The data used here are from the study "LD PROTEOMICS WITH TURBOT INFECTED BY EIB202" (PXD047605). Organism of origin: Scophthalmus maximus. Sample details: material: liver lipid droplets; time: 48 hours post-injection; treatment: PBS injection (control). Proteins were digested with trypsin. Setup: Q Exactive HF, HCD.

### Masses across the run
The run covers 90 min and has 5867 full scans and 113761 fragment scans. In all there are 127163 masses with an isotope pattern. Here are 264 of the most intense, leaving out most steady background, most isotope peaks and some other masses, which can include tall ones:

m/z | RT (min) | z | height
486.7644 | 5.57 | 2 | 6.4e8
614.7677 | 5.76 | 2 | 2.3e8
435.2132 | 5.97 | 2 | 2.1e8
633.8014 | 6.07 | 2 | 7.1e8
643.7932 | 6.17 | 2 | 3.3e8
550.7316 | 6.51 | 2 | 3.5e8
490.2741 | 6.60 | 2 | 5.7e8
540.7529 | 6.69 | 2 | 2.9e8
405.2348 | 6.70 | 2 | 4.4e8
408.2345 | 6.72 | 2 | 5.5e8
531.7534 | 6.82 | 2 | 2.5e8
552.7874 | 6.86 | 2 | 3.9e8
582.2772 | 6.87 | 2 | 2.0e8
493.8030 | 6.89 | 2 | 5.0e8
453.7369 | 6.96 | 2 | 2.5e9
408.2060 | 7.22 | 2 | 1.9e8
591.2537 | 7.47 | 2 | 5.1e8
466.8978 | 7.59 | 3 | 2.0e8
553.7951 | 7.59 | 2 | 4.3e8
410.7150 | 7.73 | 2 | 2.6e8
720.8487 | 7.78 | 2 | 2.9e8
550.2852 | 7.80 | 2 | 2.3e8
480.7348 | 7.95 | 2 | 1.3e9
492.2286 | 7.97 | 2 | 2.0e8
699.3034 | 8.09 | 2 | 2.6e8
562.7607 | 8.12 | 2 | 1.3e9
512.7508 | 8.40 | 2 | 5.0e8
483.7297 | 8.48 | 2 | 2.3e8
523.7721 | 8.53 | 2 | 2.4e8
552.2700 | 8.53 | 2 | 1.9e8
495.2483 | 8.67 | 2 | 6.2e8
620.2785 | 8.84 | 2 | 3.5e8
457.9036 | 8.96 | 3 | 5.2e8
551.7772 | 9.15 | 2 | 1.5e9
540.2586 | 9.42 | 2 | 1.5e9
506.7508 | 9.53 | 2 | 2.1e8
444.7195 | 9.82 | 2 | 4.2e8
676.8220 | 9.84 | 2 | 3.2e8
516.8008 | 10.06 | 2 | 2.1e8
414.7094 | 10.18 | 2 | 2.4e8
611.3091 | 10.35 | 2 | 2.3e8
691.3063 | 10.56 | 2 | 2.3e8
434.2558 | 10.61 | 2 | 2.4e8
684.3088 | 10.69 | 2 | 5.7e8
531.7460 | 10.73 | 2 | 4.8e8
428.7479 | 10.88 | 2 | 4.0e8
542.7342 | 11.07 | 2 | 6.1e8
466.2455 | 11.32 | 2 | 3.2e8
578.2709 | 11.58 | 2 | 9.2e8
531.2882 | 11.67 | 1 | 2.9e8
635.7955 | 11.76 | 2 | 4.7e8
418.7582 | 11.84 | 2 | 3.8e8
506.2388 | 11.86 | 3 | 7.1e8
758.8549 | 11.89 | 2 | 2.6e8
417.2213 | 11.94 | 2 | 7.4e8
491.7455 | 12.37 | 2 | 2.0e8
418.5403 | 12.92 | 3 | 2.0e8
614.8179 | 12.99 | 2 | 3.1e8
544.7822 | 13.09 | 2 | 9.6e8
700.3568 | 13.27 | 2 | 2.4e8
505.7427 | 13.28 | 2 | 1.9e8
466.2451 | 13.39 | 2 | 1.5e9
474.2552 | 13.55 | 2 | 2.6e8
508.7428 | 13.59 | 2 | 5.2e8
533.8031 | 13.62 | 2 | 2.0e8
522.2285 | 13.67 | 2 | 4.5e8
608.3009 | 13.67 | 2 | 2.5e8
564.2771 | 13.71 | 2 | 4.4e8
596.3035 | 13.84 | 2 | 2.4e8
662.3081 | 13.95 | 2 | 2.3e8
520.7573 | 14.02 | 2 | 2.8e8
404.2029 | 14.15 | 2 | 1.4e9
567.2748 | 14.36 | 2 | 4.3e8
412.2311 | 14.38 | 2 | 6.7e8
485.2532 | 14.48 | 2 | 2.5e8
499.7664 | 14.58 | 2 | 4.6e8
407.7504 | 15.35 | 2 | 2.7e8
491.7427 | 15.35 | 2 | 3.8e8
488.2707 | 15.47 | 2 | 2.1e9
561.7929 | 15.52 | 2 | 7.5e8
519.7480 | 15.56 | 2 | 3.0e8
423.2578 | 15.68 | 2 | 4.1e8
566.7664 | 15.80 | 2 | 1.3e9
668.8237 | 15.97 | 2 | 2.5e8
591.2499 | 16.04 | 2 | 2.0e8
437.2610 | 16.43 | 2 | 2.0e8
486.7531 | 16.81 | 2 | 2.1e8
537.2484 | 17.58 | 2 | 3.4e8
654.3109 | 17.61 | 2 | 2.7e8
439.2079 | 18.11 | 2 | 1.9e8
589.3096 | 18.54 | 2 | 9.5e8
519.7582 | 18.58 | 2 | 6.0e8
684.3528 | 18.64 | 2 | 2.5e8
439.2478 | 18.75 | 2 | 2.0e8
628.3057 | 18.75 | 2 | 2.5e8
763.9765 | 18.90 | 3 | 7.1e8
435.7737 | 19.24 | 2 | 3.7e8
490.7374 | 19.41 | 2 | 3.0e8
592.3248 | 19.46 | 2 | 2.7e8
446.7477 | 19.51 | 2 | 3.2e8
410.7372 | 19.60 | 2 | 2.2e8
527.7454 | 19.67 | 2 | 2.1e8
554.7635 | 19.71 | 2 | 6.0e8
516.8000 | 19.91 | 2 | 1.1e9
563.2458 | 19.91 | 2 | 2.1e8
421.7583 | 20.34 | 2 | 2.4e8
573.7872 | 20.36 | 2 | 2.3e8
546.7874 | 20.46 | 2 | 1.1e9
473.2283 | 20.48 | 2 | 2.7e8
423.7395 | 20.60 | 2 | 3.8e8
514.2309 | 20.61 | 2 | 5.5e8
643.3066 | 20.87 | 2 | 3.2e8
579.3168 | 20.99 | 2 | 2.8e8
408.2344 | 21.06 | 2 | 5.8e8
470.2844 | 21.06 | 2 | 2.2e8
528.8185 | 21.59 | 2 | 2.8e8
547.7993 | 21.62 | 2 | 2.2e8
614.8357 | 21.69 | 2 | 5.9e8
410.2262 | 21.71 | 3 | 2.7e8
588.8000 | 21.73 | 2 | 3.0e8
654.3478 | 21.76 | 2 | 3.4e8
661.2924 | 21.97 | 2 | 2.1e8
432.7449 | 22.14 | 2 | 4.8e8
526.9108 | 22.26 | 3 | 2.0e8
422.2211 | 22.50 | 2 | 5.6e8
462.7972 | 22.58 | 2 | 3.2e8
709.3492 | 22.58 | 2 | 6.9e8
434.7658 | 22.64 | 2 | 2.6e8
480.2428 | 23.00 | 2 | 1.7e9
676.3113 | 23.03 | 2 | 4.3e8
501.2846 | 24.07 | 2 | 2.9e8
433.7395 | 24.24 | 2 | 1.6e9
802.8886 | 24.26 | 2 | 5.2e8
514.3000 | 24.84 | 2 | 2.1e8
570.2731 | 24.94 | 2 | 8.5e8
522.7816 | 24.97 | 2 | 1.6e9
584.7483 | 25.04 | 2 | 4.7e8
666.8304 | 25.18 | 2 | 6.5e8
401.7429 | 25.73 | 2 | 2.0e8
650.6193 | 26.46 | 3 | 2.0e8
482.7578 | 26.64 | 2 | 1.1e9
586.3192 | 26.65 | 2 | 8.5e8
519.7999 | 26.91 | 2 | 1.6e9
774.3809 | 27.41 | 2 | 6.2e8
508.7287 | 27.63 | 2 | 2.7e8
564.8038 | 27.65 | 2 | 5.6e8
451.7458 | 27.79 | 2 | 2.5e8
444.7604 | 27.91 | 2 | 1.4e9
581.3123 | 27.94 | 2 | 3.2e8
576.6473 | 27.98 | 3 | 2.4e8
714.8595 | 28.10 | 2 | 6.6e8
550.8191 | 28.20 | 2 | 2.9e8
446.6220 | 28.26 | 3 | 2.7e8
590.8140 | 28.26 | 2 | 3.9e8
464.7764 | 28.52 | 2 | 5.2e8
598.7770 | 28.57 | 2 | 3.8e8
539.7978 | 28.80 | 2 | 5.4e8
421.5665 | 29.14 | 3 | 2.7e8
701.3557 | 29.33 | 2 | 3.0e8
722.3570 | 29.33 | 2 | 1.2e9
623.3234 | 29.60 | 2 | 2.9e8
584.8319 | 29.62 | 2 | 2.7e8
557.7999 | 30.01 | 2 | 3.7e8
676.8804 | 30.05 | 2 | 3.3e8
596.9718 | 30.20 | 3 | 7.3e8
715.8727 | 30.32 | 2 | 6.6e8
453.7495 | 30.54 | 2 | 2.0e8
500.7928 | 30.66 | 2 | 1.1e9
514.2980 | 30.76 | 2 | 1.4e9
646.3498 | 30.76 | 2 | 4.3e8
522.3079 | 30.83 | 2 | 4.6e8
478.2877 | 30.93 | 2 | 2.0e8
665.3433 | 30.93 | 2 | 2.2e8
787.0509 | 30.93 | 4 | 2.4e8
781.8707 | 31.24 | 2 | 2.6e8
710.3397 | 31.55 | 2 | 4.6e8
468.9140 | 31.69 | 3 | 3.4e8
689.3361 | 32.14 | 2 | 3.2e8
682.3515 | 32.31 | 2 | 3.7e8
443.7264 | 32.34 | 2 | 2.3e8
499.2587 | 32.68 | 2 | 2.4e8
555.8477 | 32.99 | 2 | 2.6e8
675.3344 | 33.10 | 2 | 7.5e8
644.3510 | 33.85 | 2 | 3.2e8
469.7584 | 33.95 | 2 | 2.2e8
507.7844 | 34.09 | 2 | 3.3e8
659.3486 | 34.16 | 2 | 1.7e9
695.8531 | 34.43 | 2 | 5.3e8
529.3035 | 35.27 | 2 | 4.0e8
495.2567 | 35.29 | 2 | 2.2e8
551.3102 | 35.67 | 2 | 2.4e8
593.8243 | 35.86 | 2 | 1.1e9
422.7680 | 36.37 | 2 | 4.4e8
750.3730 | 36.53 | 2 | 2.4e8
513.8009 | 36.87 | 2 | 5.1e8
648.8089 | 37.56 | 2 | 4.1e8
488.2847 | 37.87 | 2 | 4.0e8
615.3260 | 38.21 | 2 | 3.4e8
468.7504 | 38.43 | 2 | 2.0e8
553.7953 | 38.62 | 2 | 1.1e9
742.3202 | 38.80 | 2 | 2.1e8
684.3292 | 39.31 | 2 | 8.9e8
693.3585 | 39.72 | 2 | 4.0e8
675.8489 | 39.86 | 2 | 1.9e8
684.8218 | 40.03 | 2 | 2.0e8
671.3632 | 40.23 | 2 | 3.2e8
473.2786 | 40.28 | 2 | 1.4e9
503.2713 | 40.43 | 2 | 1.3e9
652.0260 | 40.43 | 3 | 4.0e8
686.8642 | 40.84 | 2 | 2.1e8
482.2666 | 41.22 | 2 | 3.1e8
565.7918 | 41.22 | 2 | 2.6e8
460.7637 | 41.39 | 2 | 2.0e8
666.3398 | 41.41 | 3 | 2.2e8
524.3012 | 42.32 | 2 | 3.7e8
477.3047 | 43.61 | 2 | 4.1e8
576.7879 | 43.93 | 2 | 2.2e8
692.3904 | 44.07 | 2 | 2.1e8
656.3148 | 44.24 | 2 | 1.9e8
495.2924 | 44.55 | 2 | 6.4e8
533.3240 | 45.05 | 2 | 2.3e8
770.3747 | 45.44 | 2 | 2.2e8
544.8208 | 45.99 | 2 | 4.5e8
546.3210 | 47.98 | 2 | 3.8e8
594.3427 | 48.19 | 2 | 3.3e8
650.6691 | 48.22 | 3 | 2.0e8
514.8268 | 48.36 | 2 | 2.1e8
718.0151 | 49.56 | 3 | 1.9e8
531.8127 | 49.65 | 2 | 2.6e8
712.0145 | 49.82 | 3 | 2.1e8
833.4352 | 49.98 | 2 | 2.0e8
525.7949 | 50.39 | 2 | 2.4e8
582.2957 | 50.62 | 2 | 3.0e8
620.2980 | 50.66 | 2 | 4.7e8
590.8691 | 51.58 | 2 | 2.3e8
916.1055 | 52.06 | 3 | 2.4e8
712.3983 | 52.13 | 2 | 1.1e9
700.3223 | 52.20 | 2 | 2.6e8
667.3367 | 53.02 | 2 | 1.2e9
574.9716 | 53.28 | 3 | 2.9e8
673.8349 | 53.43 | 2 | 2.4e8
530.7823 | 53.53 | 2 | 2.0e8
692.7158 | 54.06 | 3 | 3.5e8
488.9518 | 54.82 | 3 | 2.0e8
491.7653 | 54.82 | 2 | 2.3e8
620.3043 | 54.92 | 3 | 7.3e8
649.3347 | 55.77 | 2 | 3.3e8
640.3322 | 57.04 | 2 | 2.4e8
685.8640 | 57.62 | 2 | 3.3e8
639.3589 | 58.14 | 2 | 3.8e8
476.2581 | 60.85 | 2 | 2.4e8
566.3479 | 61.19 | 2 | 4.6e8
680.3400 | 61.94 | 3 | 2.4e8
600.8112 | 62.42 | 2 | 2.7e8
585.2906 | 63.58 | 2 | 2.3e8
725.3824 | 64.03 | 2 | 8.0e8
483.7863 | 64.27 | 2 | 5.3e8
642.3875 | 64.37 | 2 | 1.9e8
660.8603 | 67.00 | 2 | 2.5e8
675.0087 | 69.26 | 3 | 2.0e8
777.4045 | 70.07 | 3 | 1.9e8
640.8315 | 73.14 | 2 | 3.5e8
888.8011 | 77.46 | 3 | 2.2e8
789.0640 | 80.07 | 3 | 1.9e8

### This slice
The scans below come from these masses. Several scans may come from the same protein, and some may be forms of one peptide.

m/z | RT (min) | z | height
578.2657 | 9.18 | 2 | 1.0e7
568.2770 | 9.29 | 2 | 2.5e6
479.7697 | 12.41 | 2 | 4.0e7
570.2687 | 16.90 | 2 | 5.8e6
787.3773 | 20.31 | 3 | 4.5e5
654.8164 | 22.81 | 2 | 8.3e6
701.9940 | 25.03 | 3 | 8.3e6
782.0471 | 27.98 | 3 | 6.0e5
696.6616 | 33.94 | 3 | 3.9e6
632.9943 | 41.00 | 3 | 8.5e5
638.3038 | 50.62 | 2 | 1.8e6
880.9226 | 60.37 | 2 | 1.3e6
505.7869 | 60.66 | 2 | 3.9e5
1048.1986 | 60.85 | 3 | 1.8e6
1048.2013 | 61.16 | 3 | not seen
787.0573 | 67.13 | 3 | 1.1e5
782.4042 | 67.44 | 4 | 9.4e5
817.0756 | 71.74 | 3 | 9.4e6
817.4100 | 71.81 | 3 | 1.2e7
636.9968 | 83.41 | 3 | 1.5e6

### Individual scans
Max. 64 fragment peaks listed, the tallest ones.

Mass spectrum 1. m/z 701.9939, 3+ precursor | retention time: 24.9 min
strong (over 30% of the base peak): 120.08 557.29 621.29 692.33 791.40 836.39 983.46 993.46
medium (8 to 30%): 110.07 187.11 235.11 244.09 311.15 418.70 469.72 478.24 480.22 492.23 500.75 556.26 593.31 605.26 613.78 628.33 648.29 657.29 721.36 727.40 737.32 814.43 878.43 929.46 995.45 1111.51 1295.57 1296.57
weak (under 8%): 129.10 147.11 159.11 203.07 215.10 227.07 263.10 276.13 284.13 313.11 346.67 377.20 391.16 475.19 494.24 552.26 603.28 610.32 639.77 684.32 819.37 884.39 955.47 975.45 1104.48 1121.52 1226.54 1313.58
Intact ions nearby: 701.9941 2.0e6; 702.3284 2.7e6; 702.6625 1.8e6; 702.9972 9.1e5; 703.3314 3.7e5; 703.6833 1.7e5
Top candidate: VDQHLQDFQDSVAPM[Oxidation]TEK, near certain
From: Putative apolipoprotein A-IV-like (LOC118312721, A0A2U9AXK0)
Ions assigned:
m/z 110.07: imm. H
m/z 120.08: imm. F
m/z 129.10: y(1)-18
m/z 147.11: y(1)
m/z 187.11: a(2)
m/z 203.07: int DS
m/z 215.10: b(2)
m/z 235.11: int DF-28
m/z 244.09: int DQ
m/z 263.10: int DF
m/z 276.13: int FQ
m/z 311.15: y(5)^2
m/z 346.67: y(6)^2
m/z 377.20: y(3)
m/z 391.16: int QDF
m/z 418.70: b(7)^2
m/z 475.19: int PM[Oxidation]TE
m/z 480.22: b(4)
m/z 492.23: b(8)^2
m/z 494.24: int DQHL
m/z 552.26: y(10)-18^2
m/z 556.26: b(9)^2
m/z 557.29: y(5)-64
m/z 593.31: b(5)
m/z 603.28: y(5)-18
m/z 605.26: b(10)-17^2
m/z 613.78: b(10)^2
m/z 621.29: y(5)
m/z 628.33: y(6)-64
m/z 648.29: b(11)-18^2
m/z 657.29: b(11)^2
m/z 692.33: y(6)
m/z 721.36: b(6)
m/z 727.40: y(7)-64
m/z 791.40: y(7)
m/z 814.43: y(8)-64
m/z 819.37: b(7)-17
m/z 836.39: b(7)
m/z 878.43: y(8)
m/z 929.46: y(9)-64
m/z 955.47: a(8)
m/z 975.45: y(9)-18
m/z 983.46: b(8)
m/z 993.46: y(9)
m/z 1104.48: y(10)-17
m/z 1111.51: b(9)
m/z 1121.52: y(10)
m/z 1226.54: b(10)
m/z 1295.57: b(11)-18
m/z 1296.57: b(11)-18 13C
m/z 1313.58: b(11)

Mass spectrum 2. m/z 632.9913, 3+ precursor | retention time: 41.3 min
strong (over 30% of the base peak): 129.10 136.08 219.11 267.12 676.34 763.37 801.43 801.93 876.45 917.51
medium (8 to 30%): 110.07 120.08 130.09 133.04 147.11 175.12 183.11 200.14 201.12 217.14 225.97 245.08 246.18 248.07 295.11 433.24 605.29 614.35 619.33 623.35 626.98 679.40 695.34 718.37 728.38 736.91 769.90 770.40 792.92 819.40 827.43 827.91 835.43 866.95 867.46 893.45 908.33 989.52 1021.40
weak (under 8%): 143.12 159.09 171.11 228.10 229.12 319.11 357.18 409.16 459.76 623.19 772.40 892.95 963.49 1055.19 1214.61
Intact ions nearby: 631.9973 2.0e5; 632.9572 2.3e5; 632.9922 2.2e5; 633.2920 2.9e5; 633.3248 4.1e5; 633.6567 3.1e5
Top candidate: none found

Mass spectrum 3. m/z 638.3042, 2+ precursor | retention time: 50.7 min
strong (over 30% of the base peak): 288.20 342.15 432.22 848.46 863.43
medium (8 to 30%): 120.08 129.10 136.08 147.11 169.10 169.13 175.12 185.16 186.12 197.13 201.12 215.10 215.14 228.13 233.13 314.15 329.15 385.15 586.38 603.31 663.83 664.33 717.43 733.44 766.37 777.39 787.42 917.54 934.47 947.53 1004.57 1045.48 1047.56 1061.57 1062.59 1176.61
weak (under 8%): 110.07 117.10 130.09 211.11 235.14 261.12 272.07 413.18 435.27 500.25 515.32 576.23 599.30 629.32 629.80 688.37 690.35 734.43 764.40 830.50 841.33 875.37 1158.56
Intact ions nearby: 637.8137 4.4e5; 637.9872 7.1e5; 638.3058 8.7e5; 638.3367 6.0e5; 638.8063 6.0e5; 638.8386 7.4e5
Top candidate: [Gln->pyro-Glu]-QMVAPYAEDLR, near certain
From: Putative apolipoprotein A-IV-like (LOC118312721, A0A2U9AXK0)
Ions assigned:
m/z 136.08: imm. Y
m/z 175.12: y(1)
m/z 288.20: y(2)
m/z 314.15: a(3)
m/z 342.15: b(3)
m/z 413.18: b(4)
m/z 432.22: y(7)^2
m/z 576.23: int PYAED
m/z 603.31: y(5)
m/z 629.80: precursor-17^2
m/z 766.37: y(6)
m/z 863.43: y(7)
m/z 934.47: y(8)

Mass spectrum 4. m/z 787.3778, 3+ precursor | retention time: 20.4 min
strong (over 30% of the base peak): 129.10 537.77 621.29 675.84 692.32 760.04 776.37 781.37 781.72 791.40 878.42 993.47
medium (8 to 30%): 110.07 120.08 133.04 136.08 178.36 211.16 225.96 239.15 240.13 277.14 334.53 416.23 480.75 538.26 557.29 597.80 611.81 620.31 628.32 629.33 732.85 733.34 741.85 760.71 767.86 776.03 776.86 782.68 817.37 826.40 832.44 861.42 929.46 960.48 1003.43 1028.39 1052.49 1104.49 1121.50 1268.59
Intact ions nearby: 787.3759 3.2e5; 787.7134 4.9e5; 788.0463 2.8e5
Against scan 1, this peptide measures about 256.15 Da heavier. The peaks in common include scan 1's y(5), y(6), y(7), y(8), y(9) and y(10). Moved by the same mass, divided by the ion's charge: scan 1's b(8)^2 to 620.31 (b(10)^2 here), b(10)^2 to 741.85 (b(12)^2 here).
Top candidate: QKVDQHLQDFQDSVAPM[Oxidation]TEK, very likely
From: Putative apolipoprotein A-IV-like (LOC118312721, A0A2U9AXK0)
Ions assigned:
m/z 110.07: imm. H
m/z 120.08: b(2)-18^2
m/z 129.10: y(1)-18
m/z 239.15: b(2)-18
m/z 240.13: b(2)-17
m/z 416.23: b(7)-18^2
m/z 480.75: b(8)-17^2
m/z 537.77: b(9)-18^2
m/z 538.26: b(9)-17^2
m/z 557.29: y(5)-64
m/z 611.81: b(10)-17^2
m/z 620.31: b(10)^2
m/z 621.29: y(5)
m/z 675.84: b(11)-17^2
m/z 692.32: y(6)
m/z 732.85: b(12)-18^2
m/z 733.34: b(12)-17^2
m/z 741.85: b(12)^2
m/z 776.37: b(13)-18^2
m/z 776.86: b(13)-17^2
m/z 781.37: precursor-18^3
m/z 781.72: precursor-17^3
m/z 791.40: y(7)
m/z 826.40: b(14)-17^2
m/z 832.44: b(7)-17
m/z 861.42: b(15)-18^2
m/z 878.42: y(8)
m/z 929.46: y(9)-64
m/z 960.48: b(8)-17
m/z 993.47: y(9)
m/z 1052.49: y(18)^2
m/z 1104.49: y(10)-17
m/z 1121.50: y(10)
m/z 1268.59: y(11)

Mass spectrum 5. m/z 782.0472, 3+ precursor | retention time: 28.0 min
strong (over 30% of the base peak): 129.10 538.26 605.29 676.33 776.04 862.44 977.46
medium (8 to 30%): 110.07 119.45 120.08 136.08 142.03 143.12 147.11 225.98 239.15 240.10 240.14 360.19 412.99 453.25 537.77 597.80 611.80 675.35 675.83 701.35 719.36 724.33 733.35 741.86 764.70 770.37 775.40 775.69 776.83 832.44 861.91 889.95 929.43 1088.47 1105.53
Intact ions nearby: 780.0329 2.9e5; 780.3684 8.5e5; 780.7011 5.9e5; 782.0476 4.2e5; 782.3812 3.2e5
Against scan 4, the neutral mass is about 15.99 Da lighter. The peaks in common include scan 4's b(12)^2. Shifted by that mass: that scan's y(5) to 605.29, y(6) to 676.33, y(7) to 775.40, y(8) to 862.44, y(9) to 977.46.
Top candidate: QKVDQHLQDFQDSVAPMTEK, very likely
From: Putative apolipoprotein A-IV-like (LOC118312721, A0A2U9AXK0)
Ions assigned:
m/z 110.07: imm. H
m/z 120.08: b(2)-18^2
m/z 129.10: y(1)-18
m/z 147.11: y(1)
m/z 239.15: b(2)-18
m/z 240.14: b(2)-17
m/z 453.25: b(4)-18
m/z 537.77: b(9)-18^2
m/z 538.26: b(9)-17^2
m/z 605.29: y(5)
m/z 611.80: b(10)-17^2
m/z 675.35: b(11)-18^2
m/z 675.83: b(11)-17^2
m/z 676.33: y(6)
m/z 719.36: b(6)-17
m/z 733.35: b(12)-17^2
m/z 741.86: b(12)^2
m/z 775.40: y(7)
m/z 776.04: precursor-18^3
m/z 832.44: b(7)-17
m/z 861.91: b(15)-17^2
m/z 862.44: y(8)
m/z 977.46: y(9)
m/z 1088.47: y(10)-17
m/z 1105.53: y(10)

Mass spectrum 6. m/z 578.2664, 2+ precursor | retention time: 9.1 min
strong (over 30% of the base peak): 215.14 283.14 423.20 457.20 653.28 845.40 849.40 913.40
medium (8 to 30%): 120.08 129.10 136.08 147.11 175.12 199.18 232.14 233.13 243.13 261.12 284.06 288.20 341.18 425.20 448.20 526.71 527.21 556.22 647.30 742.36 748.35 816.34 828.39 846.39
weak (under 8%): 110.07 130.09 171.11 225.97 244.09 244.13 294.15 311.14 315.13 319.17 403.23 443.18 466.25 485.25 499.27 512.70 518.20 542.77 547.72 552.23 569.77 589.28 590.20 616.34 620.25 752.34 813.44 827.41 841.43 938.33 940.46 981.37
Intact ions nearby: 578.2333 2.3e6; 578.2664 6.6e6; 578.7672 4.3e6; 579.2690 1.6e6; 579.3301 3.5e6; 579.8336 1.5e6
Top candidate: LEPYTEEM[Oxidation]K, near certain
From: Putative apolipoprotein A-IV-like (LOC118312721, A0A2U9AXK0)
Ions assigned:
m/z 129.10: y(1)-18
m/z 130.09: y(1)-17
m/z 136.08: imm. Y
m/z 147.11: y(1)
m/z 215.14: a(2)
m/z 243.13: b(2)
m/z 294.15: y(2)
m/z 425.20: y(7)-64^2
m/z 448.20: y(7)-18^2
m/z 457.20: y(7)^2
m/z 552.23: y(4)
m/z 589.28: y(5)-64
m/z 620.25: int PYTEE
m/z 653.28: y(5)
m/z 816.34: y(6)
m/z 849.40: y(7)-64
m/z 913.40: y(7)

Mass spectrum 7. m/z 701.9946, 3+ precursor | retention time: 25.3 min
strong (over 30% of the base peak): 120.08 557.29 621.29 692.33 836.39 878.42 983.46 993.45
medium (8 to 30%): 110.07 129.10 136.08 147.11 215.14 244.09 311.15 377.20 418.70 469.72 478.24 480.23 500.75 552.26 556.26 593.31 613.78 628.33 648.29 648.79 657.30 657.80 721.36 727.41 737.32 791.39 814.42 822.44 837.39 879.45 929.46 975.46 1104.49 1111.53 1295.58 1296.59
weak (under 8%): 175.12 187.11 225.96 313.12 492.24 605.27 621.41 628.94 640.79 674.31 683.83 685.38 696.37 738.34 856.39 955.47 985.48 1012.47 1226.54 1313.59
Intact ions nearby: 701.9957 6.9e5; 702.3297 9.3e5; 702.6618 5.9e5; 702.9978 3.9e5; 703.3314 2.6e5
Same precursor as scan 1 and at about the same time. The peaks in common include scan 1's y(1), y(3), y(5), y(5)^2, y(6), y(7), y(8) and y(9).
Top candidate: VDQHLQDFQDSVAPM[Oxidation]TEK, near certain
From: Putative apolipoprotein A-IV-like (LOC118312721, A0A2U9AXK0)
Ions assigned:
m/z 110.07: imm. H
m/z 120.08: imm. F
m/z 129.10: y(1)-18
m/z 147.11: y(1)
m/z 187.11: a(2)
m/z 244.09: int DQ
m/z 311.15: y(5)^2
m/z 377.20: y(3)
m/z 418.70: b(7)^2
m/z 480.23: b(4)
m/z 492.24: b(8)^2
m/z 552.26: y(10)-18^2
m/z 556.26: b(9)^2
m/z 557.29: y(5)-64
m/z 593.31: b(5)
m/z 605.27: b(10)-17^2
m/z 613.78: b(10)^2
m/z 621.29: y(5)
m/z 628.33: y(6)-64
m/z 648.29: b(11)-18^2
m/z 648.79: b(11)-18^2 13C
m/z 657.30: b(11)^2
m/z 657.80: b(11)^2 13C
m/z 674.31: y(6)-18
m/z 692.33: y(6)
m/z 721.36: b(6)
m/z 791.39: y(7)
m/z 836.39: b(7)
m/z 878.42: y(8)
m/z 929.46: y(9)-64
m/z 955.47: a(8)
m/z 975.46: y(9)-18
m/z 983.46: b(8)
m/z 993.45: y(9)
m/z 1104.49: y(10)-17
m/z 1111.53: b(9)
m/z 1226.54: b(10)
m/z 1295.58: b(11)-18
m/z 1296.59: b(11)-18 13C
m/z 1313.59: b(11)

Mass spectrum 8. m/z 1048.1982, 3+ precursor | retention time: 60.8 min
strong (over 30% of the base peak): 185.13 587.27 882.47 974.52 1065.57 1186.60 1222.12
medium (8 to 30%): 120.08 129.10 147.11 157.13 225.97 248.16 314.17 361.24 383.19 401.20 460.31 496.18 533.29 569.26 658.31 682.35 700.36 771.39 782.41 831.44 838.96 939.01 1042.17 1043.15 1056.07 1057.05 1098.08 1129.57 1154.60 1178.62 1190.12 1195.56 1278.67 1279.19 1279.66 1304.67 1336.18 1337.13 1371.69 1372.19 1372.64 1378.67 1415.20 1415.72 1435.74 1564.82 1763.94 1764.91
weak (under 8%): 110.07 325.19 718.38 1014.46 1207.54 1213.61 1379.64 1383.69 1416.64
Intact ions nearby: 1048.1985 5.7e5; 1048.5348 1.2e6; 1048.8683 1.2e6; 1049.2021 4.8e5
Top candidate: LAESADLANM[Oxidation]YAISLQEQLPHGAQDVITK, near certain
From: Putative apolipoprotein A-IV-like (LOC118312721, A0A2U9AXK0)
Ions assigned:
m/z 110.07: imm. H
m/z 129.10: y(1)-18
m/z 147.11: y(1)
m/z 157.13: a(2)
m/z 185.13: b(2)
m/z 248.16: y(2)
m/z 314.17: b(3)
m/z 361.24: y(3)
m/z 383.19: b(4)-18
m/z 401.20: b(4)
m/z 460.31: y(4)
m/z 496.18: int ANM[Oxidation]Y
m/z 533.29: y(10)^2
m/z 569.26: b(6)-18
m/z 587.27: b(6)
m/z 682.35: b(7)-18
m/z 700.36: b(7)
m/z 718.38: y(13)^2
m/z 771.39: b(8)
m/z 782.41: y(14)^2
m/z 838.96: y(15)^2
m/z 882.47: y(16)^2
m/z 939.01: y(17)^2
m/z 974.52: y(18)^2
m/z 1014.46: b(10)-18
m/z 1056.07: y(19)^2
m/z 1065.57: y(10)
m/z 1129.57: y(20)^2
m/z 1154.60: y(21)-64^2
m/z 1186.60: y(21)^2
m/z 1190.12: y(22)-64^2
m/z 1213.61: y(22)-17^2
m/z 1222.12: y(22)^2
m/z 1278.67: y(23)^2
m/z 1336.18: y(24)^2
m/z 1371.69: y(25)^2
m/z 1372.19: y(25)^2 13C
m/z 1379.64: b(13)
m/z 1415.20: y(26)^2
m/z 1435.74: y(13)
m/z 1763.94: y(16)

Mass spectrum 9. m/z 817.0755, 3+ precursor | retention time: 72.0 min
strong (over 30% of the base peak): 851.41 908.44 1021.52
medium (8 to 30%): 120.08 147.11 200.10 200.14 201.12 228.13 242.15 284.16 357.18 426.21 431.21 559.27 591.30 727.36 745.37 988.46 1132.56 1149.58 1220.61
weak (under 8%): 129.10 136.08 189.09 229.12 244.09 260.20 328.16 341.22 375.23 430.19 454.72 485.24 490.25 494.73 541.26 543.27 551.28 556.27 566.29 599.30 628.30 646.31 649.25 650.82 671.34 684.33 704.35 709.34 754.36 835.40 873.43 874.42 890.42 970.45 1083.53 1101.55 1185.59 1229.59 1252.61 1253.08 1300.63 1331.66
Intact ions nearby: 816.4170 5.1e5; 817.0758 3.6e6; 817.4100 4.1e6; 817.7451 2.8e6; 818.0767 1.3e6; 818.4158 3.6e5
Top candidate: TSLEQSVQDLQAQLGPYTDDLK, near certain
From: Putative apolipoprotein A-IV-like (LOC118312721, A0A2U9AXK0)
Ions assigned:
m/z 129.10: y(1)-18
m/z 136.08: imm. Y
m/z 147.11: y(1)
m/z 189.09: b(2)
m/z 200.10: int QA
m/z 200.14: int VQ-28
m/z 201.12: int SL
m/z 228.13: int VQ
m/z 229.12: int DL
m/z 242.15: int LQ
m/z 244.09: int QD
m/z 260.20: y(2)
m/z 284.16: b(3)-18
m/z 328.16: int QAQ
m/z 357.18: int QDL
m/z 375.23: y(3)
m/z 426.21: y(7)^2
m/z 430.19: int SVQD
m/z 431.21: b(4)
m/z 454.72: y(8)^2
m/z 485.24: int QDLQ
m/z 490.25: y(4)
m/z 541.26: b(5)-18
m/z 559.27: b(5)
m/z 566.29: y(10)-18^2
m/z 591.30: y(5)
m/z 628.30: b(6)-18
m/z 646.31: b(6)
m/z 727.36: b(7)-18
m/z 745.37: b(7)
m/z 754.36: y(6)
m/z 851.41: y(7)
m/z 873.43: b(8)
m/z 890.42: y(8)-18
m/z 908.44: y(8)
m/z 970.45: b(9)-18
m/z 988.46: b(9)
m/z 1021.52: y(9)
m/z 1083.53: b(10)-18
m/z 1101.55: b(10)
m/z 1132.56: y(10)-17
m/z 1149.58: y(10)
m/z 1220.61: y(11)
m/z 1229.59: b(11)
m/z 1300.63: b(12)
m/z 1331.66: y(12)-17

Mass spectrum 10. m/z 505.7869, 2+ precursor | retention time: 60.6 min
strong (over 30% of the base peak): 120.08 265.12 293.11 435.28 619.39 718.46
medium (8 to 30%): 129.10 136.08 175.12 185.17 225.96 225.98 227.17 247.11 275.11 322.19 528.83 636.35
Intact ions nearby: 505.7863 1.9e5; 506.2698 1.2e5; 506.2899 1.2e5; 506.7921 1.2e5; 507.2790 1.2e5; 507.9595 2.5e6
Top candidate: EYVLALFR, near certain
From: TBC1 domain family member 8B (SMAX5B_001132, A0A2U9CA66)
Ions assigned:
m/z 120.08: imm. F
m/z 136.08: imm. Y
m/z 175.12: y(1)
m/z 265.12: a(2)
m/z 275.11: b(2)-18
m/z 293.11: b(2)
m/z 322.19: y(2)
m/z 435.28: y(3)
m/z 619.39: y(5)
m/z 718.46: y(6)

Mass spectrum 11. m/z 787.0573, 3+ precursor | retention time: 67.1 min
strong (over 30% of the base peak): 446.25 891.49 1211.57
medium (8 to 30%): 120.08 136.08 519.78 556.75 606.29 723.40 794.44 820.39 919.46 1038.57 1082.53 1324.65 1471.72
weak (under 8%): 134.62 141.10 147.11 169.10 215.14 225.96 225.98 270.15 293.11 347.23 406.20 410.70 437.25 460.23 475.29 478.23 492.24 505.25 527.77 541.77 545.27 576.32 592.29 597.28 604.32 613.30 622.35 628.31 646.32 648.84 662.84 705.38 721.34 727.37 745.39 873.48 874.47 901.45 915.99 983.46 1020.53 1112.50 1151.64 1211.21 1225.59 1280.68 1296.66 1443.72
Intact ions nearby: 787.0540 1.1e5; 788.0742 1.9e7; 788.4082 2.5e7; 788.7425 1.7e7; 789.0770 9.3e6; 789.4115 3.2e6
Top candidate: not identified

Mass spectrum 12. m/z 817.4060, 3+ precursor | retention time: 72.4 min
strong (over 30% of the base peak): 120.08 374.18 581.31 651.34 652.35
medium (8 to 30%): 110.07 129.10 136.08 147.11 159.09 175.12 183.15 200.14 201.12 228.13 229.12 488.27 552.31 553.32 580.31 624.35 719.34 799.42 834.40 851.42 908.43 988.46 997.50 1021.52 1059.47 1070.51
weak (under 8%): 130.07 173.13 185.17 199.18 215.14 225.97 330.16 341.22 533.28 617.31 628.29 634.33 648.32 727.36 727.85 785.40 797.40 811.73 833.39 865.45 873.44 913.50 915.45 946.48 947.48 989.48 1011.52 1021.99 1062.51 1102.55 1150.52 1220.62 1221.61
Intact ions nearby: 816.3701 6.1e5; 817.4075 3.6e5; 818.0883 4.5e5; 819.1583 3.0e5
Top candidate: TSLEQSVQDLQAQLGPYTDDLK as its M+1 isotope, likely; else TSLEQSVQDLQ[Deamidated]AQLGPYTDDLK, long shot; else TSLEQSVQDLQAQ[Deamidated]LGPYTDDLK, long shot
From: Putative apolipoprotein A-IV-like (LOC118312721, A0A2U9AXK0)
Ions assigned, taking the likeliest candidate:
m/z 129.10: y(1)-18
m/z 136.08: imm. Y
m/z 147.11: y(1)
m/z 628.29: b(6)-18
m/z 727.36: b(7)-18
m/z 851.42: y(7)
m/z 873.44: b(8)
m/z 908.43: y(8)
m/z 988.46: b(9)
m/z 1021.52: y(9)
m/z 1220.62: y(11)

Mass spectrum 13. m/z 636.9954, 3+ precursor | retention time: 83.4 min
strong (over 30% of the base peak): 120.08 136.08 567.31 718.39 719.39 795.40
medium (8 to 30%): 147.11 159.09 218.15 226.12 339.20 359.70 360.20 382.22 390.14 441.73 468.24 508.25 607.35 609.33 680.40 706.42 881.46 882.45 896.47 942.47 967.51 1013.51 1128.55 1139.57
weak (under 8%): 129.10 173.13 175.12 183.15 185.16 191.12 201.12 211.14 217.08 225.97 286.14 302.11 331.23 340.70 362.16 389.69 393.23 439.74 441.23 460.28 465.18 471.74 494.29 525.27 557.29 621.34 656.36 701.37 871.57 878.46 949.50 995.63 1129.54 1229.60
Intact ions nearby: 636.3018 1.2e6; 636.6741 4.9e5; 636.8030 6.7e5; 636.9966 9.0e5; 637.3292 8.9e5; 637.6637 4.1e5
Top candidate: PQIEVLTDAFWDYIAK, near certain
From: Putative apolipoprotein A-IV-like (LOC118312721, A0A2U9AXK0)
Ions assigned:
m/z 120.08: imm. F
m/z 129.10: y(1)-18
m/z 136.08: imm. Y
m/z 147.11: y(1)
m/z 159.09: imm. W
m/z 201.12: y(2)-17
m/z 217.08: int TD
m/z 218.15: y(2)
m/z 226.12: b(2)
m/z 302.11: int WD
m/z 331.23: y(3)
m/z 339.20: b(3)
m/z 389.69: y(6)-17^2
m/z 465.18: int WDY
m/z 468.24: b(4)
m/z 471.74: y(7)^2
m/z 494.29: y(4)
m/z 567.31: b(5)
m/z 609.33: y(5)
m/z 680.40: b(6)
m/z 795.40: y(6)
m/z 878.46: b(8)-18
m/z 896.47: b(8)
m/z 942.47: y(7)
m/z 949.50: b(9)-18
m/z 967.51: b(9)
m/z 1013.51: y(8)

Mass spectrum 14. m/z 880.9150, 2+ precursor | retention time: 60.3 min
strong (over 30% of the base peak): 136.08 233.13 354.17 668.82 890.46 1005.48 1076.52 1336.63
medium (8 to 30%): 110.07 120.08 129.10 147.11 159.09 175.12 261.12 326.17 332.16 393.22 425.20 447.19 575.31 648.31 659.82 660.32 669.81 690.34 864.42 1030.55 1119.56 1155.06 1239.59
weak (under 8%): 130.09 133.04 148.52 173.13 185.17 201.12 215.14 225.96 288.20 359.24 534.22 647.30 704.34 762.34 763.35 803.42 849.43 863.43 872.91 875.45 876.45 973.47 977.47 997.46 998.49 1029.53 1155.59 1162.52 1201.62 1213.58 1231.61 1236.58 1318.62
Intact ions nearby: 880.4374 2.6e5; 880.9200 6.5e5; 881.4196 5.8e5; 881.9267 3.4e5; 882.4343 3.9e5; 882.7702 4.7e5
Top candidate: [Gln->pyro-Glu]-QELAPYADSLDSEALR, very likely
From: Putative apolipoprotein A-IV-like (LOC118312721, A0A2U9AXK0)
Ions assigned:
m/z 136.08: imm. Y
m/z 173.13: int SL-28
m/z 175.12: y(1)
m/z 201.12: int SL
m/z 233.13: int PY-28
m/z 261.12: int PY
m/z 288.20: y(2)
m/z 326.17: a(3)
m/z 332.16: int APY
m/z 354.17: b(3)
m/z 359.24: y(3)
m/z 425.20: b(4)
m/z 447.19: int PYAD
m/z 534.22: int PYADS
m/z 575.31: y(5)
m/z 647.30: int PYADSL
m/z 659.82: y(12)-18^2
m/z 660.32: y(12)-17^2
m/z 668.82: y(12)^2
m/z 690.34: y(6)
m/z 704.34: y(13)^2
m/z 803.42: y(7)
m/z 890.46: y(8)
m/z 1005.48: y(9)
m/z 1076.52: y(10)
m/z 1239.59: y(11)
m/z 1318.62: y(12)-18
m/z 1336.63: y(12)

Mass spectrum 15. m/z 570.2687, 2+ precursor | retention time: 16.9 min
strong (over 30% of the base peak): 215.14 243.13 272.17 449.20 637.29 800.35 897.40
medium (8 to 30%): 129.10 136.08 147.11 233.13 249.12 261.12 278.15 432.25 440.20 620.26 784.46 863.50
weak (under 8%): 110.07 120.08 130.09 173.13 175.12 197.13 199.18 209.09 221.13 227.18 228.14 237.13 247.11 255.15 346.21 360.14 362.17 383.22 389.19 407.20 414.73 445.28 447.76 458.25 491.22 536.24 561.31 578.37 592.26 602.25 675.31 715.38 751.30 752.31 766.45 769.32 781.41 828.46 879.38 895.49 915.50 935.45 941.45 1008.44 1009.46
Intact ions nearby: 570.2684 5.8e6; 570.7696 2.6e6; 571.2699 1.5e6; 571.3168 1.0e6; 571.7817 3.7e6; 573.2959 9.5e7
Compared with scan 6, this peptide measures about 16.00 Da lighter. Shared peaks include scan 6's b(2) and y(1). Moved by the same mass: that scan's y(2) to 278.15, y(4) to 536.24, y(5) to 637.29, y(6) to 800.35, y(7) to 897.40.
Top candidate: LEPYTEEMK, near certain
From: Putative apolipoprotein A-IV-like (LOC118312721, A0A2U9AXK0)
Ions assigned:
m/z 129.10: y(1)-18
m/z 130.09: y(1)-17
m/z 136.08: imm. Y
m/z 147.11: y(1)
m/z 215.14: a(2)
m/z 233.13: int PY-28
m/z 243.13: b(2)
m/z 261.12: int PY
m/z 278.15: y(2)
m/z 360.14: int TEE
m/z 362.17: int PYT
m/z 389.19: y(3)-18
m/z 407.20: y(3)
m/z 440.20: y(7)-18^2
m/z 449.20: y(7)^2
m/z 491.22: int EPYT
m/z 536.24: y(4)
m/z 620.26: y(5)-17
m/z 637.29: y(5)
m/z 751.30: int PYTEEM
m/z 800.35: y(6)
m/z 897.40: y(7)
m/z 1008.44: y(8)-18

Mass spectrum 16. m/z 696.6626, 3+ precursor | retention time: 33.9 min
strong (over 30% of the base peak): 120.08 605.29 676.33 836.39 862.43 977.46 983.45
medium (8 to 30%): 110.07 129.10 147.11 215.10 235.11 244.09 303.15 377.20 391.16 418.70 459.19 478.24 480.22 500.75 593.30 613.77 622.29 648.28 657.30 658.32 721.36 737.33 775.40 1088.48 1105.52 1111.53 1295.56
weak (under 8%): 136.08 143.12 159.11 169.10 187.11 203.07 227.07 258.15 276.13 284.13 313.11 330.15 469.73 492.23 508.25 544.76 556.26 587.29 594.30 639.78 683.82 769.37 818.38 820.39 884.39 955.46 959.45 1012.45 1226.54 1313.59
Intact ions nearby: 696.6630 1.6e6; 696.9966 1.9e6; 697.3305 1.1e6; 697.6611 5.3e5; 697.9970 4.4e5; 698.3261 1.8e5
Against scan 1, this peptide measures about 15.99 Da lighter. The peaks in common include that scan's b(9), b(9)^2, b(10), b(10)^2, b(11), b(11)^2, y(1) and y(3). Moved by the same mass, divided by the ion's charge: scan 1's y(5) to 605.29, y(5)^2 to 303.15, y(6) to 676.33, y(7) to 775.40, y(8) to 862.43.
Top candidate: VDQHLQDFQDSVAPMTEK, near certain
From: Putative apolipoprotein A-IV-like (LOC118312721, A0A2U9AXK0)
Ions assigned:
m/z 110.07: imm. H
m/z 120.08: imm. F
m/z 129.10: y(1)-18
m/z 147.11: y(1)
m/z 169.10: int AP
m/z 187.11: a(2)
m/z 203.07: int DS
m/z 215.10: b(2)
m/z 244.09: int DQ
m/z 258.15: y(2)-18
m/z 303.15: y(5)^2
m/z 330.15: int PMT
m/z 377.20: y(3)
m/z 391.16: int QDF
m/z 418.70: b(7)^2
m/z 459.19: int PMTE
m/z 480.22: b(4)
m/z 492.23: b(8)^2
m/z 508.25: y(4)
m/z 556.26: b(9)^2
m/z 587.29: y(5)-18
m/z 593.30: b(5)
m/z 605.29: y(5)
m/z 613.77: b(10)^2
m/z 648.28: b(11)-18^2
m/z 657.30: b(11)^2
m/z 658.32: y(6)-18
m/z 676.33: y(6)
m/z 721.36: b(6)
m/z 775.40: y(7)
m/z 818.38: b(7)-18
m/z 836.39: b(7)
m/z 862.43: y(8)
m/z 955.46: a(8)
m/z 959.45: y(9)-18
m/z 977.46: y(9)
m/z 983.45: b(8)
m/z 1088.48: y(10)-17
m/z 1105.52: y(10)
m/z 1111.53: b(9)
m/z 1226.54: b(10)
m/z 1295.56: b(11)-18
m/z 1313.59: b(11)

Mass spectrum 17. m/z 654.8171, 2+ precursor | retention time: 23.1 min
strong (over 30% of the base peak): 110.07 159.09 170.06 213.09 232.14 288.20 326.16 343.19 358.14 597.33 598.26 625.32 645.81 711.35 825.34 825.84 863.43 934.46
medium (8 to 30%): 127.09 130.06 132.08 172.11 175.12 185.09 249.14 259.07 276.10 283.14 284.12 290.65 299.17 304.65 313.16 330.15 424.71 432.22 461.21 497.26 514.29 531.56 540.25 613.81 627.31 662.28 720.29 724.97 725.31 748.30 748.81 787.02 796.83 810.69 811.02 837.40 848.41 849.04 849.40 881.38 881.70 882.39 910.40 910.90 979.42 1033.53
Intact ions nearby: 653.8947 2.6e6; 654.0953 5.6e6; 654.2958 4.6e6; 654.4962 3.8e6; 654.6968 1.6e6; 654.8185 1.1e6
Against scan 3, the neutral mass is about 33.03 Da heavier. Recurring here: scan 3's y(1), y(2), y(7), y(7)^2 and y(8).
Top candidate: QM[Oxidation]VAPYAEDLR, near certain
From: Putative apolipoprotein A-IV-like (LOC118312721, A0A2U9AXK0)
Ions assigned:
m/z 175.12: y(1)
m/z 259.07: b(2)-17
m/z 276.10: b(2)
m/z 288.20: y(2)
m/z 358.14: b(3)-17
m/z 432.22: y(7)^2
m/z 645.81: precursor-18^2
m/z 863.43: y(7)
m/z 934.46: y(8)
m/z 1033.53: y(9)
Probable co-eluting peptide: WRPGQPDAWTNHGLGPGDEDC[Carbamidomethyl]AHLHNDGR, 5+, precursor 653.89. Ions: y(2) 232.14, b(2) 343.19, y(4) 461.21, b(4) 497.26, b(5) 625.32, y(6) 711.35, b(7) 837.40, y(7) 848.41

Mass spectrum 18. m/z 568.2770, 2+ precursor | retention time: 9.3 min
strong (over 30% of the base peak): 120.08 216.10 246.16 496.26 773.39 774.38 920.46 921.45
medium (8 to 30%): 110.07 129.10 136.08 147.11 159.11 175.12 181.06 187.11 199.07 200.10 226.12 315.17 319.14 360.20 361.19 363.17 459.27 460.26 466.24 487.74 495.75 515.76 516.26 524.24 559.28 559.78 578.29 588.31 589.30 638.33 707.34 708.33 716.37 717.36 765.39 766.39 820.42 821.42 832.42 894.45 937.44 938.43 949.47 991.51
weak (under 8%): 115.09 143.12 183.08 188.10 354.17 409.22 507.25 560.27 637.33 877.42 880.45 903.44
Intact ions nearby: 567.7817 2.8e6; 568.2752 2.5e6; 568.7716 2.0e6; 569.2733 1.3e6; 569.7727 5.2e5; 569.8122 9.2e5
Top candidate: SQFGQEVNAR, near certain
From: Putative apolipoprotein A-IV-like (LOC118312721, A0A2U9AXK0)
Ions assigned:
m/z 120.08: imm. F
m/z 175.12: y(1)
m/z 188.10: a(2)
m/z 199.07: b(2)-17
m/z 216.10: b(2)
m/z 246.16: y(2)
m/z 360.20: y(3)
m/z 363.17: b(3)
m/z 459.27: y(4)
m/z 515.76: y(9)-18^2
m/z 516.26: y(9)-18^2 13C
m/z 559.28: precursor-18^2
m/z 559.78: precursor-18^2 13C
m/z 588.31: y(5)
m/z 716.37: y(6)
m/z 773.39: y(7)
m/z 903.44: y(8)-17
m/z 920.46: y(8)
Probable co-eluting peptide: SVQLEASTSGR, 2+, precursor 567.79. Ions: b(2) 187.11, b(3) 315.17, y(5) 507.25, y(6) 578.29, y(7) 707.34, y(8) 820.42

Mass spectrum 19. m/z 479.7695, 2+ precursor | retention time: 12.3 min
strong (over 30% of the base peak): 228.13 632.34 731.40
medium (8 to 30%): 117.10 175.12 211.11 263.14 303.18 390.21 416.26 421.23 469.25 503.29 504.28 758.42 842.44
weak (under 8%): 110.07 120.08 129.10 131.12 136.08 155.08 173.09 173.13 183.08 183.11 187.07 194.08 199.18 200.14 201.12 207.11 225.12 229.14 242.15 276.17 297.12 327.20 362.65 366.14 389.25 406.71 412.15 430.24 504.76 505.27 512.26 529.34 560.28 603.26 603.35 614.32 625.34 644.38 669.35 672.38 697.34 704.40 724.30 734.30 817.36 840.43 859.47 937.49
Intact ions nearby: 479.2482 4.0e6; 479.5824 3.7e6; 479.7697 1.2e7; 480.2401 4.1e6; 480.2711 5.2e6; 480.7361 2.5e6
Top candidate: VQVELSQR, near certain
From: Putative apolipoprotein A-IV-like (LOC118312721, A0A2U9AXK0)
Ions assigned:
m/z 173.13: int LS-28
m/z 175.12: y(1)
m/z 183.11: int LS-18
m/z 200.14: a(2)
m/z 201.12: int LS
m/z 211.11: b(2)-17
m/z 228.13: b(2)
m/z 303.18: y(2)
m/z 327.20: b(3)
m/z 390.21: y(3)
m/z 421.23: y(7)-18^2
m/z 430.24: y(7)^2
m/z 503.29: y(4)
m/z 614.32: y(5)-18
m/z 632.34: y(5)
m/z 731.40: y(6)
m/z 842.44: y(7)-17
m/z 859.47: y(7)

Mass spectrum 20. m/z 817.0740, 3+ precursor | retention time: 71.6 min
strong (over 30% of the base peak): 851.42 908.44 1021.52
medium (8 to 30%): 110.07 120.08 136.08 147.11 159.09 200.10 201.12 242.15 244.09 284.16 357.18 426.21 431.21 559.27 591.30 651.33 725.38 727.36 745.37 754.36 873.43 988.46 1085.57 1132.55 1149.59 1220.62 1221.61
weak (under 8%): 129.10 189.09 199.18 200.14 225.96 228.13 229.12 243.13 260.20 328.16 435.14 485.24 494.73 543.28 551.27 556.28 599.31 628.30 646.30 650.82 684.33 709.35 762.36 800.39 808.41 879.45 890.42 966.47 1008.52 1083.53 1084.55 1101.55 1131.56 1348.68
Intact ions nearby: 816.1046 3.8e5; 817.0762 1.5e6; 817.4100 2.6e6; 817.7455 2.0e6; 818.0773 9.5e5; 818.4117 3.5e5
The same precursor as scan 9 and at about the same time. Shared peaks include that scan's y(5), y(6), y(7), y(7)^2, y(8), y(9), y(10) and y(11).
Top candidate: TSLEQSVQDLQAQLGPYTDDLK, near certain
From: Putative apolipoprotein A-IV-like (LOC118312721, A0A2U9AXK0)
Ions assigned:
m/z 129.10: y(1)-18
m/z 136.08: imm. Y
m/z 147.11: y(1)
m/z 189.09: b(2)
m/z 200.10: int QA
m/z 200.14: int VQ-28
m/z 201.12: int SL
m/z 228.13: int VQ
m/z 229.12: int DL
m/z 242.15: int LQ
m/z 243.13: int LE
m/z 244.09: int QD
m/z 260.20: y(2)
m/z 284.16: b(3)-18
m/z 328.16: int QAQ
m/z 357.18: int QDL
m/z 426.21: y(7)^2
m/z 431.21: b(4)
m/z 485.24: int QDLQ
m/z 559.27: b(5)
m/z 591.30: y(5)
m/z 628.30: b(6)-18
m/z 646.30: b(6)
m/z 727.36: b(7)-18
m/z 745.37: b(7)
m/z 754.36: y(6)
m/z 851.42: y(7)
m/z 873.43: b(8)
m/z 890.42: y(8)-18
m/z 908.44: y(8)
m/z 988.46: b(9)
m/z 1021.52: y(9)
m/z 1083.53: b(10)-18
m/z 1101.55: b(10)
m/z 1131.56: y(10)-18
m/z 1132.55: y(10)-17
m/z 1149.59: y(10)
m/z 1220.62: y(11)
m/z 1348.68: y(12)

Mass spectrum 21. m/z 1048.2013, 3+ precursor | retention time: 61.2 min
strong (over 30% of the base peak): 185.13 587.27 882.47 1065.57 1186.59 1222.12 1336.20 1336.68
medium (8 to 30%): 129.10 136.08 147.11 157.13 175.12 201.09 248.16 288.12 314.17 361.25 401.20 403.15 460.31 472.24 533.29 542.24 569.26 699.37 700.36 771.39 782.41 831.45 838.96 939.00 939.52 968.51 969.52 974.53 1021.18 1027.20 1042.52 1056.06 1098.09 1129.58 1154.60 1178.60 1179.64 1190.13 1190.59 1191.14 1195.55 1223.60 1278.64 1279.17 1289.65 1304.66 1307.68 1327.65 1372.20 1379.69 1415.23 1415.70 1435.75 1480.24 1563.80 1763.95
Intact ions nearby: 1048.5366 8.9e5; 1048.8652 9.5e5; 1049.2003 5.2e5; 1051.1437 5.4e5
Same precursor as scan 8 and at about the same time. Recurring here: that scan's y(18)^2, y(19)^2, y(20)^2, y(21)^2, y(22)^2, y(23)^2, y(24)^2 and y(26)^2.
Top candidate: LAESADLANM[Oxidation]YAISLQEQLPHGAQDVITK, near certain
From: Putative apolipoprotein A-IV-like (LOC118312721, A0A2U9AXK0)
Ions assigned:
m/z 129.10: y(1)-18
m/z 136.08: imm. Y
m/z 147.11: y(1)
m/z 157.13: a(2)
m/z 185.13: b(2)
m/z 201.09: int AE
m/z 248.16: y(2)
m/z 288.12: int AES
m/z 314.17: b(3)
m/z 361.25: y(3)
m/z 401.20: b(4)
m/z 403.15: int ESAD
m/z 460.31: y(4)
m/z 472.24: b(5)
m/z 533.29: y(10)^2
m/z 569.26: b(6)-18
m/z 587.27: b(6)
m/z 700.36: b(7)
m/z 771.39: b(8)
m/z 782.41: y(14)^2
m/z 831.45: y(8)
m/z 838.96: y(15)^2
m/z 882.47: y(16)^2
m/z 939.00: y(17)^2
m/z 968.51: y(9)
m/z 969.52: y(9) 13C
m/z 974.53: y(18)^2
m/z 1042.52: precursor-17^3
m/z 1056.06: y(19)^2
m/z 1065.57: y(10)
m/z 1129.58: y(20)^2
m/z 1154.60: y(21)-64^2
m/z 1186.59: y(21)^2
m/z 1195.55: b(11)
m/z 1222.12: y(22)^2
m/z 1278.64: y(23)^2
m/z 1327.65: y(24)-17^2
m/z 1336.20: y(24)^2
m/z 1415.23: y(26)^2
m/z 1435.75: y(13)
m/z 1563.80: y(14)
m/z 1763.95: y(16)

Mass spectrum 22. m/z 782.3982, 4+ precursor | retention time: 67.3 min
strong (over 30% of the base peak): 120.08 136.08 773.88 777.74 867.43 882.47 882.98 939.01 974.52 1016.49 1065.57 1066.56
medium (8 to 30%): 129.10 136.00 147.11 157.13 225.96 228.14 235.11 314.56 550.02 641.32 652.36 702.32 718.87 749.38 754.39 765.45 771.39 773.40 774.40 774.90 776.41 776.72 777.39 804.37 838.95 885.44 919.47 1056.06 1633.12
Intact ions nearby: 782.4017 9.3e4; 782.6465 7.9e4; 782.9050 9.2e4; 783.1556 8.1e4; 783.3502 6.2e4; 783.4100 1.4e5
Against scan 8, this peptide measures about 16.01 Da lighter. Recurring here: that scan's b(8), y(1), y(10), y(15)^2, y(16)^2, y(17)^2, y(18)^2 and y(19)^2.
Top candidate: LAESADLANMYAISLQEQLPHGAQDVITK, very likely
From: Putative apolipoprotein A-IV-like (LOC118312721, A0A2U9AXK0)
Ions assigned:
m/z 129.10: y(1)-18
m/z 136.08: imm. Y
m/z 147.11: y(1)
m/z 157.13: a(2)
m/z 235.11: int YA
m/z 771.39: b(8)
m/z 773.40: y(14)-18^2
m/z 838.95: y(15)^2
m/z 867.43: b(9)-18
m/z 882.47: y(16)^2
m/z 882.98: y(16)^2 13C
m/z 885.44: b(9)
m/z 939.01: y(17)^2
m/z 974.52: y(18)^2
m/z 1016.49: b(10)
m/z 1056.06: y(19)^2
m/z 1065.57: y(10)

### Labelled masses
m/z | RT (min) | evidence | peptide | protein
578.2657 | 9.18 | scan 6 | LEPYTEEM[Oxidation]K | Putative apolipoprotein A-IV-like (A0A2U9AXK0)
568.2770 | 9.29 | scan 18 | SQFGQEVNAR | Putative apolipoprotein A-IV-like (A0A2U9AXK0)
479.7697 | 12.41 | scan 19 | VQVELSQR | Putative apolipoprotein A-IV-like (A0A2U9AXK0)
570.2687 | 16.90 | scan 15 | LEPYTEEMK | Putative apolipoprotein A-IV-like (A0A2U9AXK0)
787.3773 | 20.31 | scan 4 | QKVDQHLQDFQDSVAPM[Oxidation]TEK | Putative apolipoprotein A-IV-like (A0A2U9AXK0)
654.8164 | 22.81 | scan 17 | QM[Oxidation]VAPYAEDLR | Putative apolipoprotein A-IV-like (A0A2U9AXK0)
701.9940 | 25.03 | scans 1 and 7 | VDQHLQDFQDSVAPM[Oxidation]TEK | Putative apolipoprotein A-IV-like (A0A2U9AXK0)
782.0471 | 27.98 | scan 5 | QKVDQHLQDFQDSVAPMTEK | Putative apolipoprotein A-IV-like (A0A2U9AXK0)
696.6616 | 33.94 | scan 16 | VDQHLQDFQDSVAPMTEK | Putative apolipoprotein A-IV-like (A0A2U9AXK0)
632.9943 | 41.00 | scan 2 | not assigned | -
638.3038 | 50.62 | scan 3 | [Gln->pyro-Glu]-QMVAPYAEDLR | Putative apolipoprotein A-IV-like (A0A2U9AXK0)
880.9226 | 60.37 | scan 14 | [Gln->pyro-Glu]-QELAPYADSLDSEALR | Putative apolipoprotein A-IV-like (A0A2U9AXK0)
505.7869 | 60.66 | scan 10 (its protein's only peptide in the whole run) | EYVLALFR | TBC1 domain family member 8B (A0A2U9CA66) (rests on one peptide)
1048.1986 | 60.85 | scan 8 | LAESADLANM[Oxidation]YAISLQEQLPHGAQDVITK | Putative apolipoprotein A-IV-like (A0A2U9AXK0)
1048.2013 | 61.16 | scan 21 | LAESADLANM[Oxidation]YAISLQEQLPHGAQDVITK | Putative apolipoprotein A-IV-like (A0A2U9AXK0)
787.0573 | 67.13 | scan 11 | not assigned | -
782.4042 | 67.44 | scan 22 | LAESADLANMYAISLQEQLPHGAQDVITK | Putative apolipoprotein A-IV-like (A0A2U9AXK0)
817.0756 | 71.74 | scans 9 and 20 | TSLEQSVQDLQAQLGPYTDDLK | Putative apolipoprotein A-IV-like (A0A2U9AXK0)
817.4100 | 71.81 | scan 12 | TSLEQSVQDLQAQLGPYTDDLK as its M+1 isotope (modification uncertain) | Putative apolipoprotein A-IV-like (A0A2U9AXK0)
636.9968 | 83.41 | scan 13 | PQIEVLTDAFWDYIAK | Putative apolipoprotein A-IV-like (A0A2U9AXK0)

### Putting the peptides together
- Scans 1, 3, 4, 5, 6, 7, 8, 9, 12, 13, 14, 15, 16, 17, 18, 19, 20, 21 and 22: 10 peptides of Putative apolipoprotein A-IV-like (LOC118312721, A0A2U9AXK0). These scans cover residues 27-42, 57-95, 118-126, 138-153, 165-214 and 220-230 of its 255 residues.